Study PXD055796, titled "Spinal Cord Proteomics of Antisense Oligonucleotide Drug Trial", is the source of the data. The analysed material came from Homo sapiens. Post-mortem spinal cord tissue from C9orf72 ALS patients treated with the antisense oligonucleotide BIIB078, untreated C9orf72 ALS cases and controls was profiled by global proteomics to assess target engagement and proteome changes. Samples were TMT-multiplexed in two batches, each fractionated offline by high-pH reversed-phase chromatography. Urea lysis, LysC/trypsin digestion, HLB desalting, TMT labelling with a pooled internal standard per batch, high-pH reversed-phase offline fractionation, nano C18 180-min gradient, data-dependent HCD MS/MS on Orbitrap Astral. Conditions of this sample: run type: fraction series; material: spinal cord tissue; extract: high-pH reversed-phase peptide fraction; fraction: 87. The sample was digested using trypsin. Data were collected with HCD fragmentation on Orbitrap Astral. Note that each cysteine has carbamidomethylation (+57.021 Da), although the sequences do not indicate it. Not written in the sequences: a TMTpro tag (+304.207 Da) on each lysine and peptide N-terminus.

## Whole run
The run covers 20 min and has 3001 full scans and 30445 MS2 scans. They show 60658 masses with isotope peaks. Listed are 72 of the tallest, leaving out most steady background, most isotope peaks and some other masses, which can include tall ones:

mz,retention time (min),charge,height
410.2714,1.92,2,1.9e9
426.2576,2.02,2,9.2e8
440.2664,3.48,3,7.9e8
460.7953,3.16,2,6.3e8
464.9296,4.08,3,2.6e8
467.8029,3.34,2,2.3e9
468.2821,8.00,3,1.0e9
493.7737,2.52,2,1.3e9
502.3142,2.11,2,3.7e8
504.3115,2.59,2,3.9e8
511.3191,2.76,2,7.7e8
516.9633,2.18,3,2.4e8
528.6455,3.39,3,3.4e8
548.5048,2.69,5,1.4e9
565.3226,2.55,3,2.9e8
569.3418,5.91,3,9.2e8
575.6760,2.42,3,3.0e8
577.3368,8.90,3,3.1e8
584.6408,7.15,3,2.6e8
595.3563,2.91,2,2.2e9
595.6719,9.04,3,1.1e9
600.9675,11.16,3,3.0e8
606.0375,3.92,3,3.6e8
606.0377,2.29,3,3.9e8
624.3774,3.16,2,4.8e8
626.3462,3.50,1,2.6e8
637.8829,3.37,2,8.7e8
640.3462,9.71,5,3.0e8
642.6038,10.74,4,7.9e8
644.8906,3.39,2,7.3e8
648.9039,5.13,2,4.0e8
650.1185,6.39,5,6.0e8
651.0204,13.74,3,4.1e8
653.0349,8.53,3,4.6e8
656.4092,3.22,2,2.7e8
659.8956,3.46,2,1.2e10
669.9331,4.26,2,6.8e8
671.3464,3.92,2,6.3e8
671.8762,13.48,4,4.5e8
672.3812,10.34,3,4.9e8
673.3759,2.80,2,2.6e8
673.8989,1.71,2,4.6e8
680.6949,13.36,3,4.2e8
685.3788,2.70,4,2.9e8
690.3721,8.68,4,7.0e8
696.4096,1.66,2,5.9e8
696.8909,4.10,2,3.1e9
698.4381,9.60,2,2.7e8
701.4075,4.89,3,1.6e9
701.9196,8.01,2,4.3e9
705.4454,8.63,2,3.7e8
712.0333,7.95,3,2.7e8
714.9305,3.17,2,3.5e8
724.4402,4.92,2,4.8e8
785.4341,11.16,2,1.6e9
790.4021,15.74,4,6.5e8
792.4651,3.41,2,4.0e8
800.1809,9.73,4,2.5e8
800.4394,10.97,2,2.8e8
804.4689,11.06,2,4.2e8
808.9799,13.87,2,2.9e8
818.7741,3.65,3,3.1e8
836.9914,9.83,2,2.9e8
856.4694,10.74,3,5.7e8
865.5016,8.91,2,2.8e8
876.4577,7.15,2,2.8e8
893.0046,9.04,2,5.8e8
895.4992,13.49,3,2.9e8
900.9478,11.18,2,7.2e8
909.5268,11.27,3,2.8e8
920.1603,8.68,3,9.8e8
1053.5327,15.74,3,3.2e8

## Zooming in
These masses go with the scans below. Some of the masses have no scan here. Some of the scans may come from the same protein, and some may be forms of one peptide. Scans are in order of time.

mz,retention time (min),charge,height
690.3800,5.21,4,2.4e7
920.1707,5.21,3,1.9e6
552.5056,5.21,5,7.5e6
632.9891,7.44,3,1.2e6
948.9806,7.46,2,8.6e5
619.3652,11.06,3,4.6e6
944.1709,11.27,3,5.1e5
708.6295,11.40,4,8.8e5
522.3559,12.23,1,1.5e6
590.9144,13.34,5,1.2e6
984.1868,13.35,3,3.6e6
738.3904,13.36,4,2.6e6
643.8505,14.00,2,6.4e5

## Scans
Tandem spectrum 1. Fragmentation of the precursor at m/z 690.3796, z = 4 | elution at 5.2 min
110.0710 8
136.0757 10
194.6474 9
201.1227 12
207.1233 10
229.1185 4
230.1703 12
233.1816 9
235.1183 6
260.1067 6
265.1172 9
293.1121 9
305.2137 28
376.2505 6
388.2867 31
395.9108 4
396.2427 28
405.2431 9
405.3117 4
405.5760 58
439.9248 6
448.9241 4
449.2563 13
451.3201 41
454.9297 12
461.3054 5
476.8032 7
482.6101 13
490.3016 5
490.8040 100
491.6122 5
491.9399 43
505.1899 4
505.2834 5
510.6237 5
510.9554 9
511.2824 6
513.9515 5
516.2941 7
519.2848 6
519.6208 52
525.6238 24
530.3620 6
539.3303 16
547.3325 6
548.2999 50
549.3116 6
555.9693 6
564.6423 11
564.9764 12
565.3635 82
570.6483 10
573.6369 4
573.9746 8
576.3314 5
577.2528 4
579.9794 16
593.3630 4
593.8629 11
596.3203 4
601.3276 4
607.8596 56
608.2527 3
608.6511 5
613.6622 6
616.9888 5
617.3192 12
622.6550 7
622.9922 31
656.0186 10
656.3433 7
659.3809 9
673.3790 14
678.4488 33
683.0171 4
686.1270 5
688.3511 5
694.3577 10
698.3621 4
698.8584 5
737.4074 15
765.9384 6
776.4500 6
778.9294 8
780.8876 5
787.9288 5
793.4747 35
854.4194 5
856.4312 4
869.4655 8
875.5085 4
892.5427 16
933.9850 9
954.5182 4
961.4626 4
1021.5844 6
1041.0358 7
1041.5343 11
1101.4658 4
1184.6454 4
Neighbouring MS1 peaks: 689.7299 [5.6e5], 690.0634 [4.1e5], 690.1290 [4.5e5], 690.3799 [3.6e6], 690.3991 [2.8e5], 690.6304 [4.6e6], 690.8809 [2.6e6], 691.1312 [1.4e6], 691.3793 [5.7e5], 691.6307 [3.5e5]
Explained peaks: 451.32 is y1, 565.36 is y2, 678.45 is y3, 793.47 is y4, 892.54 is y5, 1021.58 is y6, 1184.65 is y7, 376.25 is b1, 548.30 is b3, 490.80 is b4(2+), 539.33 is b5(2+), 607.86 is b6(2+), 405.58 is b6(3+), 673.38 is b7(2+), 449.26 is b7(3+), 737.41 is b8(2+), 491.94 is b8(3+), 787.93 is b9(2+), 525.62 is b9(3+), 869.47 is b10(2+), 579.98 is b10(3+), 933.99 is b11(2+), 622.99 is b11(3+), 656.02 is b12(3+), 1041.04 is b13(2+), 694.36 is b13(3+), 776.45 is y4-NH3, 875.51 is y5-NH3, 778.93 is b9-H2O(2+), 686.13 is precursor-NH3(4+), 201.12 is internal EV-CO, 207.12 is internal PH-CO, 229.12 is internal EV, 235.12 is internal PH, 260.11 is internal MQ, 265.12 is internal TY, 293.11 is internal YE, 530.36 is internal KP, 110.07 is immonium H, 136.08 is immonium Y, 305.21 is intact tag, 1041.53 is b13(2+) 13C
Match: AGDKPHMQTYEVDLNK
Chance of being right: 99%
From: Succinate dehydrogenase [ubiquinone] iron-sulfur subunit, mitochondrial (SDHB, P21912)

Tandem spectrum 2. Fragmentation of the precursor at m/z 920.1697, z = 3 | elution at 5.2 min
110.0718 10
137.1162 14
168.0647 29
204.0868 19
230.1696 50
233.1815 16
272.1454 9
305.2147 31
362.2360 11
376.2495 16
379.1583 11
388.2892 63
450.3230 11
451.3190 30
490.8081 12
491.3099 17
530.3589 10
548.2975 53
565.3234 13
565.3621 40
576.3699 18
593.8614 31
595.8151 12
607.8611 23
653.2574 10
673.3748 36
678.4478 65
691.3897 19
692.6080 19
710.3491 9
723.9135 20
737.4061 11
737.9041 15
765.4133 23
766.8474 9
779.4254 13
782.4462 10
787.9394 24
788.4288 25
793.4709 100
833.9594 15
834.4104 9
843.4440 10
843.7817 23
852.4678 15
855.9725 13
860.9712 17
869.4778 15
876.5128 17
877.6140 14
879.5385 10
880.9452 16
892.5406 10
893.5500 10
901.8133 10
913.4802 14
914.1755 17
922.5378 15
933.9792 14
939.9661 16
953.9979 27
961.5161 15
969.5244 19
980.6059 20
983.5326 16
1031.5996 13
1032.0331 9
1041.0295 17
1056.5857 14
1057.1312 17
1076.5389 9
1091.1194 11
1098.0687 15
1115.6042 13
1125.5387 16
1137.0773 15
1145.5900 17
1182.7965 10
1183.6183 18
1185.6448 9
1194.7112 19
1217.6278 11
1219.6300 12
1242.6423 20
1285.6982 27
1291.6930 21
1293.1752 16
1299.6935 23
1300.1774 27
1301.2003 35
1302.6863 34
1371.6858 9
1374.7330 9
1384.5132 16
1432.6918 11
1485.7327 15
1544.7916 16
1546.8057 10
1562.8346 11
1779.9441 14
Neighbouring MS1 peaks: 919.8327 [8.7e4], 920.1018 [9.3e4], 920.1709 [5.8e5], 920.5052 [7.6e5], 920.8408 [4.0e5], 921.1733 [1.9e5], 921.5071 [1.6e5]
The same neutral mass as scan 1, at another charge and at about the same time. The peaks in common include that scan's b10(2+), b11(2+), b13(2+), y1, y2, y3, y4 and y5.
Explained peaks: 451.32 is y1, 565.36 is y2, 678.45 is y3, 793.47 is y4, 892.54 is y5, 1285.70 is y8, 1544.79 is y10, 376.25 is b1, 548.30 is b3, 980.61 is b4, 490.81 is b4(2+), 607.86 is b6(2+), 673.37 is b7(2+), 737.41 is b8(2+), 787.94 is b9(2+), 869.48 is b10(2+), 933.98 is b11(2+), 983.53 is b12(2+), 1041.03 is b13(2+), 880.95 is y12-H2O(2+), 1183.62 is y15-NH3(2+), 779.43 is b9-NH3(2+), 1032.03 is b13-H2O(2+), 1145.59 is b15-H2O(2+), 914.18 is precursor-H2O(3+), 782.45 is internal DKPH, 110.07 is immonium H, 305.21 is intact tag, 737.90 is b8(2+) 13C, 893.55 is y5 13C
Match: AGDKPHMQTYEVDLNK
Chance of being right: 99%
From: Succinate dehydrogenase [ubiquinone] iron-sulfur subunit, mitochondrial (SDHB, P21912)

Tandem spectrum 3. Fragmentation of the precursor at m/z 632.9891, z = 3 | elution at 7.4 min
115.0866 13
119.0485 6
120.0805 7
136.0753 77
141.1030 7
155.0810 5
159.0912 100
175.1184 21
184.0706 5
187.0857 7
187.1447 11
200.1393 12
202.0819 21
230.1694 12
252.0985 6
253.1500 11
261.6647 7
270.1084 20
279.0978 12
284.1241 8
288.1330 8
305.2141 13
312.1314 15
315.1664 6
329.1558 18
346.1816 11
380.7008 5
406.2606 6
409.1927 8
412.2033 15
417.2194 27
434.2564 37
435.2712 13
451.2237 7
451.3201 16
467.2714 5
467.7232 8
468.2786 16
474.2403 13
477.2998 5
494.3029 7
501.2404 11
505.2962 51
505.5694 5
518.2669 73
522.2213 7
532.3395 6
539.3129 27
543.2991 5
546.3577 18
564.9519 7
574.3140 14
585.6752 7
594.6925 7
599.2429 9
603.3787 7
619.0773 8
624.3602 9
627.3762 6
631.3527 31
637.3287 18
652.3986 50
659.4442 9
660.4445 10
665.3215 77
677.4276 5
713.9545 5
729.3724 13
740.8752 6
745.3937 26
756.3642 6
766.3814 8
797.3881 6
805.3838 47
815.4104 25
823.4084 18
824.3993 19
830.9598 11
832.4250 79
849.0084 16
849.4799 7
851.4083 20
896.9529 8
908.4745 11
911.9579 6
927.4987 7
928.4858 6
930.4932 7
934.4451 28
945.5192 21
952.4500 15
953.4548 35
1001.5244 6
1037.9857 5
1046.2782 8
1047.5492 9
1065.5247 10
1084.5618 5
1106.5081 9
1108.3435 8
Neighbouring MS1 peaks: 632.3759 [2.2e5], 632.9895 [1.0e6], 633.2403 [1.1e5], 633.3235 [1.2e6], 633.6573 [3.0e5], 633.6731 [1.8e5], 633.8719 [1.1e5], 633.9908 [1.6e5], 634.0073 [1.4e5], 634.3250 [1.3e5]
Explained peaks: 175.12 is y1, 346.18 is y3, 417.22 is y4, 518.27 is y5, 631.35 is y6, 745.39 is y7, 832.43 is y8, 945.52 is y9, 434.26 is b1, 505.30 is b2, 665.32 is b3, 851.41 is b4, 952.45 is b5, 1065.52 is b6, 329.16 is y3-NH3, 501.24 is y5-NH3, 927.50 is y9-H2O, 928.49 is y9-NH3, 934.45 is b5-H2O, 406.26 is a1, 477.30 is a2, 637.33 is a3, 823.41 is a4, 184.07 is internal SN-H2O, 202.08 is internal SN, 288.13 is internal WT, 315.17 is internal ISN, 159.09 is immonium W, 305.21 is intact tag
Match: EACWTISNITAGNR
Chance of being right: 99%
From: Importin subunit alpha-5 (KPNA1, P52294) (or a close relative)

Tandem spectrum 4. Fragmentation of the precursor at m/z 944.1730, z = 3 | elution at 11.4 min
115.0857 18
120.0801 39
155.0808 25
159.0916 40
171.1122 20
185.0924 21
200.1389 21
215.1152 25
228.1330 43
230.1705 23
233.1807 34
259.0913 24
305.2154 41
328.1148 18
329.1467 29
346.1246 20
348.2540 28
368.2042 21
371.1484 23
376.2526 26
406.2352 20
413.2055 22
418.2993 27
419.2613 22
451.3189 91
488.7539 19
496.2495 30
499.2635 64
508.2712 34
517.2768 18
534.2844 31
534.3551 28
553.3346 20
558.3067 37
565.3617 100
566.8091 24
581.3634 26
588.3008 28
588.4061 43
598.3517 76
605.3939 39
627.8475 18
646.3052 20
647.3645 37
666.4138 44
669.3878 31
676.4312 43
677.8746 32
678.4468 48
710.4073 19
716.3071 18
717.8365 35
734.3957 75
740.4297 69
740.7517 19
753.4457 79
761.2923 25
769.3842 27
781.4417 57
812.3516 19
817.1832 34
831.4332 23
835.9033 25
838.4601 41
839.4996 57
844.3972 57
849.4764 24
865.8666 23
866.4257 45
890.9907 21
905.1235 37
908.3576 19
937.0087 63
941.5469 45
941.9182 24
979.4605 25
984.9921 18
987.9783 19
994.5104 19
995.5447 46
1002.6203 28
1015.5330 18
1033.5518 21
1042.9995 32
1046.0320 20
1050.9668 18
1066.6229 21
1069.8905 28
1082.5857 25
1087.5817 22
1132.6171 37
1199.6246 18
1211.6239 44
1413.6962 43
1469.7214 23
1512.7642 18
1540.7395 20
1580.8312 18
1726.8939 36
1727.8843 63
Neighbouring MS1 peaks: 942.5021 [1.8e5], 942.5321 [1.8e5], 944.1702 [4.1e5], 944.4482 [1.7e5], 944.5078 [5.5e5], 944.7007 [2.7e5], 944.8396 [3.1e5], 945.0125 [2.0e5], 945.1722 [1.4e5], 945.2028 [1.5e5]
Explained peaks: 451.32 is y1, 598.35 is y2, 669.39 is y3, 740.43 is y4, 839.50 is y5, 1066.62 is y7, 419.26 is b1, 534.28 is b2, 647.36 is b3, 734.40 is b4, 1033.55 is b7, 1132.62 is b8, 534.36 is y2-CH4SO, 605.39 is y3-CH4SO, 676.43 is y4-CH4SO, 1002.62 is y7-CH4SO, 1015.53 is b7-H2O, 305.22 is intact tag
Match: NDLSPTTVMSEGARNIVAAM(+15.99)K as its M+1 isotope
Chance of being right: 99%
From: Flavin reductase (NADPH) (BLVRB, P30043)

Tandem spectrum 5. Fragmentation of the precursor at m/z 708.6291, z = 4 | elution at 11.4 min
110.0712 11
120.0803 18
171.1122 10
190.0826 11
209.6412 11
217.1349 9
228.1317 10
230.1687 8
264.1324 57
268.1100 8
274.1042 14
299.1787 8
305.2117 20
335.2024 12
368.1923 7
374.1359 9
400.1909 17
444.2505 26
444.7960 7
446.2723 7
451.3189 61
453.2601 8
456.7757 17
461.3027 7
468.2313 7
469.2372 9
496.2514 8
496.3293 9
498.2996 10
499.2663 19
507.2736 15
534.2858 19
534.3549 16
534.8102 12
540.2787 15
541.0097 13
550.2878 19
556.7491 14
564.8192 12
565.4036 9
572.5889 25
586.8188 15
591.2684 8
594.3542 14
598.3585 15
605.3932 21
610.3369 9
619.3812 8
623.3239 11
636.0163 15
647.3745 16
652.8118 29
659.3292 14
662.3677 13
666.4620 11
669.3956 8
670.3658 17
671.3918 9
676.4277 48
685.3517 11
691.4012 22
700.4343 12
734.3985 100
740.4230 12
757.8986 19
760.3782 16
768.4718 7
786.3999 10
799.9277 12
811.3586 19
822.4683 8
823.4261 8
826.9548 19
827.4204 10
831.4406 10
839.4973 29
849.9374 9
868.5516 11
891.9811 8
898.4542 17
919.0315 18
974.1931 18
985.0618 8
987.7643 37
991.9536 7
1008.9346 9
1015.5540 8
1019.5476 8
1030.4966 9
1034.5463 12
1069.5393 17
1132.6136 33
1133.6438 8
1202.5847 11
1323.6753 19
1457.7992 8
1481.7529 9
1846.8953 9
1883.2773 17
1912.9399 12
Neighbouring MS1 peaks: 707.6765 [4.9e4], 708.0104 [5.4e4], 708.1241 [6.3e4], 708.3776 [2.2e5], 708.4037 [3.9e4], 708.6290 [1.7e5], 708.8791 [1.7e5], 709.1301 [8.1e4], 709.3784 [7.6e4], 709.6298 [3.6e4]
Explained peaks: 451.32 is y1, 598.36 is y2, 669.40 is y3, 335.20 is y3(2+), 740.42 is y4, 839.50 is y5, 849.94 is y13(2+), 534.29 is b2, 647.37 is b3, 734.40 is b4, 831.44 is b5, 1132.61 is b8, 534.35 is y2-CH4SO, 605.39 is y3-CH4SO, 676.43 is y4-CH4SO, 822.47 is y5-NH3, 1015.55 is b7-H2O, 619.38 is a3, 274.10 is internal SEG, 400.19 is internal GARN(+0.98), 305.21 is intact tag
Match: NDLSPTTVMSEGARN(+0.98)IVAAM(+15.99)K as its M+1 isotope
Chance of being right: 90%
From: Flavin reductase (NADPH) (BLVRB, P30043)

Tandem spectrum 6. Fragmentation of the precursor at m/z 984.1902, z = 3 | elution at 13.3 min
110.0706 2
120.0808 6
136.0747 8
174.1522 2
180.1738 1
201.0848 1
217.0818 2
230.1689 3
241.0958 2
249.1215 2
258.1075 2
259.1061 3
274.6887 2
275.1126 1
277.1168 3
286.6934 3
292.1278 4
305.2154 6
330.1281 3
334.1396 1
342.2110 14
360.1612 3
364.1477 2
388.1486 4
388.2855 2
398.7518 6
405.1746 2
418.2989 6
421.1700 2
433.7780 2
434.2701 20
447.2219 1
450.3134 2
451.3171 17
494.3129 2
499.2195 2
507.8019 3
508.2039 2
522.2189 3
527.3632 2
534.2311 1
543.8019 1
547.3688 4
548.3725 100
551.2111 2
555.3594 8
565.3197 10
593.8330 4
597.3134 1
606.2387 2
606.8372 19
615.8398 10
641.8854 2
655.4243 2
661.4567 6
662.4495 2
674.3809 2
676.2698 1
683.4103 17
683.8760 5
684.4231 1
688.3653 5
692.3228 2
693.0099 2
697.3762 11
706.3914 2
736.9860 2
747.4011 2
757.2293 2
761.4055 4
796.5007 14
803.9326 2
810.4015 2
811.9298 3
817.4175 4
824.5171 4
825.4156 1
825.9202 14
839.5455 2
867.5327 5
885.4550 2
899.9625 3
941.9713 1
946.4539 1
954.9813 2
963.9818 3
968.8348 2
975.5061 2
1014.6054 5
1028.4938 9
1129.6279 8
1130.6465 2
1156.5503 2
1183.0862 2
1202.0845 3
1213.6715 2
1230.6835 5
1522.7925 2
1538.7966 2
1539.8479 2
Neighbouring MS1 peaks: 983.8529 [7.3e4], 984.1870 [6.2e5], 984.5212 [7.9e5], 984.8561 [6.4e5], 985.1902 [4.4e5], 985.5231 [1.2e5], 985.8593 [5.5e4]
Explained peaks: 451.32 is y1, 548.37 is y2, 274.69 is y2(2+), 661.46 is y3, 824.52 is y4, 418.30 is b1, 555.36 is b2, 683.41 is b3, 342.21 is b3(2+), 796.50 is b4, 398.75 is b4(2+), 867.53 is b5, 434.27 is b5(2+), 1014.61 is b6, 507.80 is b6(2+), 1129.63 is b7, 565.32 is b7(2+), 1230.68 is b8, 615.84 is b8(2+), 697.38 is b9(2+), 761.41 is b10(2+), 825.92 is b11(2+), 963.98 is b13(2+), 1028.49 is b14(2+), 1202.08 is b17(2+), 1213.67 is b8-NH3, 606.84 is b8-H2O(2+), 688.37 is b9-H2O(2+), 817.42 is b11-NH3(2+), 954.98 is b13-H2O(2+), 527.36 is a2, 655.42 is a3, 201.08 is internal EA, 217.08 is internal DT, 249.12 is internal EF-CO, 258.11 is internal QE, 259.11 is internal EF-H2O, 277.12 is internal EF, 292.13 is internal YQ, 330.13 is internal EEA, 334.14 is internal AFD, 364.15 is internal FDT, 405.17 is internal QEF, 421.17 is internal YQE, 447.22 is internal LAFD, 508.20 is internal DTYQ, 522.22 is internal TYQE, 110.07 is immonium H, 120.08 is immonium F, 136.07 is immonium Y, 305.22 is intact tag
Match: LHQLAFDTYQEFEEAYIPK
Chance of being right: 99%
From: Somatotropin (GH1, P01241)

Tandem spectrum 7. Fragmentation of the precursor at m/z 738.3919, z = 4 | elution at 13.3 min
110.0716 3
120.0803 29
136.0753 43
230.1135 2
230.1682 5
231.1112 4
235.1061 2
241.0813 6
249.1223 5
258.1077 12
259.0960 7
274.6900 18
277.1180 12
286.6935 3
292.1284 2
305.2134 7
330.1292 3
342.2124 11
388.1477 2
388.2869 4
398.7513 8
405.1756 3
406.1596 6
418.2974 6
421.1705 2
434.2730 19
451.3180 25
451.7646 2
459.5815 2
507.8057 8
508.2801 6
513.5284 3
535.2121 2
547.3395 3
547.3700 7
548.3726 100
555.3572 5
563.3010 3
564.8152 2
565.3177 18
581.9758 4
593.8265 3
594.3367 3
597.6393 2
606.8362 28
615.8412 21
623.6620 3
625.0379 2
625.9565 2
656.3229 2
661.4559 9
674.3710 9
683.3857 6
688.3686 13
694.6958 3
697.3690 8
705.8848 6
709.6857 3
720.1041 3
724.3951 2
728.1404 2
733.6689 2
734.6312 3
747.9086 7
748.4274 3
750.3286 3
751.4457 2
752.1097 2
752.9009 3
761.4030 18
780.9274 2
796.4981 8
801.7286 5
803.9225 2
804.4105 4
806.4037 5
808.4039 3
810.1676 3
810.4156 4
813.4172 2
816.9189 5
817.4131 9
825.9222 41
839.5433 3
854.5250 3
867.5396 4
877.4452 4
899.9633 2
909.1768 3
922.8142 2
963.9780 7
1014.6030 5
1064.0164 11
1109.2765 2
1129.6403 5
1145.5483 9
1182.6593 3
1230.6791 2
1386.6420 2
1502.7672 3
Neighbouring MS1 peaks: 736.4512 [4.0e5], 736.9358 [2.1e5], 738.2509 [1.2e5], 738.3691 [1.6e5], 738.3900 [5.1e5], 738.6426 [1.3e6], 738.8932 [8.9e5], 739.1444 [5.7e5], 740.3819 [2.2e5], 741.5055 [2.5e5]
The same neutral mass as scan 6, at another charge and at about the same time. Shared peaks include that scan's b9(2+), b10(2+), b11(2+), b13(2+), y1, y2, y2(2+) and y3.
Explained peaks: 451.32 is y1, 548.37 is y2, 274.69 is y2(2+), 661.46 is y3, 418.30 is b1, 555.36 is b2, 342.21 is b3(2+), 796.50 is b4, 398.75 is b4(2+), 867.54 is b5, 434.27 is b5(2+), 1014.60 is b6, 507.81 is b6(2+), 1129.64 is b7, 565.32 is b7(2+), 1230.68 is b8, 615.84 is b8(2+), 697.37 is b9(2+), 761.40 is b10(2+), 825.92 is b11(2+), 963.98 is b13(2+), 1064.02 is b15(2+), 1145.55 is b16(2+), 606.84 is b8-H2O(2+), 688.37 is b9-H2O(2+), 816.92 is b11-H2O(2+), 817.41 is b11-NH3(2+), 839.54 is a5, 230.11 is internal QE-CO, 235.11 is internal AY, 249.12 is internal EF-CO, 258.11 is internal QE, 277.12 is internal EF, 292.13 is internal YQ, 330.13 is internal EEA, 388.15 is internal EFE-H2O, 405.18 is internal QEF, 406.16 is internal EFE, 421.17 is internal YQE, 110.07 is immonium H, 120.08 is immonium F, 136.08 is immonium Y, 305.21 is intact tag
Match: LHQLAFDTYQEFEEAYIPK
Chance of being right: 99%
From: Somatotropin (GH1, P01241)

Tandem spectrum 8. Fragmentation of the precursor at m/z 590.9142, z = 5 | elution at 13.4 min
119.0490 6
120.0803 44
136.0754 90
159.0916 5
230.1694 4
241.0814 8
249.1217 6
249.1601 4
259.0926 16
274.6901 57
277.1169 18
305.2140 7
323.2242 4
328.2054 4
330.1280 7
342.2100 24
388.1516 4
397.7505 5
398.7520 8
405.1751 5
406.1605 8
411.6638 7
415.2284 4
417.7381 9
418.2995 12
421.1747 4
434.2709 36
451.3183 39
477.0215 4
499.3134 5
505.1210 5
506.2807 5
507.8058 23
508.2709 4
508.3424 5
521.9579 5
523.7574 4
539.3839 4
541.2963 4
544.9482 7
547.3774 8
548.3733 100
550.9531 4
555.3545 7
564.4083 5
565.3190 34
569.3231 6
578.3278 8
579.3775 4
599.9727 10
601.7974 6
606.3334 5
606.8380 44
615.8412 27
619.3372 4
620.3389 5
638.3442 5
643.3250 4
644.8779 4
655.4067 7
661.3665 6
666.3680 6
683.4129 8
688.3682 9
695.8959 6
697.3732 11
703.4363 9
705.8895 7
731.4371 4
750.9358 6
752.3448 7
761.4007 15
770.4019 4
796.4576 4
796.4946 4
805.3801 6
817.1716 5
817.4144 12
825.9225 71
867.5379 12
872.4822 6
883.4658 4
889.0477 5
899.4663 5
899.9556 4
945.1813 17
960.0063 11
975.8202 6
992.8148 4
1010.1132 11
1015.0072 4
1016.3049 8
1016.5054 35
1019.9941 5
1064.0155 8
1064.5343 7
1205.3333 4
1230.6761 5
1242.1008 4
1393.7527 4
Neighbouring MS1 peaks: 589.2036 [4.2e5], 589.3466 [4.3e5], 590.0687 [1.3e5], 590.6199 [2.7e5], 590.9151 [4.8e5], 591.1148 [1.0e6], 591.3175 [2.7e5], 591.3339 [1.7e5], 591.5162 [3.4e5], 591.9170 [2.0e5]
Same neutral mass as scan 7, in a different charge state and at about the same time. The peaks in common include scan 7's b8(2+), b9(2+), b10(2+), b11(2+), b15(2+), y1, y2 and y2(2+).
Explained peaks: 451.32 is y1, 548.37 is y2, 274.69 is y2(2+), 418.30 is b1, 555.35 is b2, 683.41 is b3, 342.21 is b3(2+), 796.49 is b4, 398.75 is b4(2+), 867.54 is b5, 434.27 is b5(2+), 507.81 is b6(2+), 565.32 is b7(2+), 1230.68 is b8, 615.84 is b8(2+), 1393.75 is b9, 697.37 is b9(2+), 761.40 is b10(2+), 825.92 is b11(2+), 899.47 is b12(2+), 1064.02 is b15(2+), 770.40 is y10-H2O(2+), 606.84 is b8-H2O(2+), 688.37 is b9-H2O(2+), 817.41 is b11-NH3(2+), 1019.99 is b14-NH3(2+), 1242.10 is b18-NH3(2+), 241.08 is internal EE-H2O, 249.12 is internal EF-CO, 259.09 is internal EE, 277.12 is internal EF, 330.13 is internal EEA, 388.15 is internal EFE-H2O, 405.18 is internal QEF, 406.16 is internal EFE, 120.08 is immonium F, 136.08 is immonium Y, 305.21 is intact tag
Match: LHQLAFDTYQEFEEAYIPK
Chance of being right: 99%
From: Somatotropin (GH1, P01241)

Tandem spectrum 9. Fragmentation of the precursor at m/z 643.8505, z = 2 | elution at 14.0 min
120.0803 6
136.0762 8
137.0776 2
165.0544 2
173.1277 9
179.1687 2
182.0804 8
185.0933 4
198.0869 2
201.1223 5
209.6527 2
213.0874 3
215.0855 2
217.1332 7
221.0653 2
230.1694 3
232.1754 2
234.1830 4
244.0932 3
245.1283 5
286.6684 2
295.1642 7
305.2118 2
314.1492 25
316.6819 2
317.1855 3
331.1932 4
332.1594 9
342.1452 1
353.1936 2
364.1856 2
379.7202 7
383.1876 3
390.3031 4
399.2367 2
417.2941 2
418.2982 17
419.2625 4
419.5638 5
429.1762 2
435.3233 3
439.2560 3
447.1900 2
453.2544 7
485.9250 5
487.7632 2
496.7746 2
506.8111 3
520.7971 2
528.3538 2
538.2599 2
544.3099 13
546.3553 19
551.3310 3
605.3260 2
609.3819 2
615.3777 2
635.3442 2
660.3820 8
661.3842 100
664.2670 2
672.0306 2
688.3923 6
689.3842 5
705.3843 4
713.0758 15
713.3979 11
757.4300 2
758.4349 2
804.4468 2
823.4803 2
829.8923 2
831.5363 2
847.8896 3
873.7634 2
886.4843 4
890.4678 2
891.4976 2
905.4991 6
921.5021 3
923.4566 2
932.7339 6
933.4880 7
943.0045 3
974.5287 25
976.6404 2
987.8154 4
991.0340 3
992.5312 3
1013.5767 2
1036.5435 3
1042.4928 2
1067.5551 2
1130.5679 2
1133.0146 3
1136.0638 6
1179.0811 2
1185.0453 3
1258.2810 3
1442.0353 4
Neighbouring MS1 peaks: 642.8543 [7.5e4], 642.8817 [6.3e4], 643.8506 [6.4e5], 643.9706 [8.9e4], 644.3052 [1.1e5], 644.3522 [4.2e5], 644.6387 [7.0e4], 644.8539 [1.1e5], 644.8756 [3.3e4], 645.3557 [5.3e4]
Explained peaks: 182.08 is y1, 295.16 is y2, 418.30 is b1, 546.36 is b2, 661.38 is b3, 758.43 is b4, 905.50 is b5, 992.53 is b6, 364.19 is y3-H2O, 974.53 is b6-H2O, 390.30 is a1, 635.34 is precursor-NH3(2+), 314.15 is internal PFS-H2O, 332.16 is internal PFS, 120.08 is immonium F, 136.08 is immonium Y, 305.21 is intact tag, 137.08 is immonium Y 13C
Match: LQDPFSLY
Chance of being right: 99%
From: Succinate dehydrogenase [ubiquinone] iron-sulfur subunit, mitochondrial (SDHB, P21912)

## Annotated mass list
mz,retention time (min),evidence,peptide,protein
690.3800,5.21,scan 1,AGDKPHMQTYEVDLNK,SDHB
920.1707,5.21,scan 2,AGDKPHMQTYEVDLNK,SDHB
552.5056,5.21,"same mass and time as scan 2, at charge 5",AGDKPHMQTYEVDLNK,SDHB
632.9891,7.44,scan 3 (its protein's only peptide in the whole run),EACWTISNITAGNR,KPNA1 (or a close relative) (rests on one peptide)
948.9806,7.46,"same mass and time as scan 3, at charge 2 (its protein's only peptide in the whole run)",EACWTISNITAGNR,KPNA1 (or a close relative) (rests on one peptide)
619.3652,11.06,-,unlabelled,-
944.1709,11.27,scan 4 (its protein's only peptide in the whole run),NDLSPTTVMSEGARNIVAAM(+15.99)K as its M+1 isotope,BLVRB (rests on one peptide)
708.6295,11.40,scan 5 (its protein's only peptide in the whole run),NDLSPTTVMSEGARN(+0.98)IVAAM(+15.99)K as its M+1 isotope,BLVRB (rests on one peptide)
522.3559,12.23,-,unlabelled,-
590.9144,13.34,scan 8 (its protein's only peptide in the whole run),LHQLAFDTYQEFEEAYIPK,GH1 (rests on one peptide)
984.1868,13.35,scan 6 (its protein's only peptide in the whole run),LHQLAFDTYQEFEEAYIPK,GH1 (rests on one peptide)
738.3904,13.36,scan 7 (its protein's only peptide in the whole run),LHQLAFDTYQEFEEAYIPK,GH1 (rests on one peptide)
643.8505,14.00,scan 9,LQDPFSLY,SDHB

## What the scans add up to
- Scans 1, 2 and 9: 2 peptides of Succinate dehydrogenase [ubiquinone] iron-sulfur subunit, mitochondrial (SDHB, P21912). These scans cover residues 52-67 and 234-241 of its 280 residues.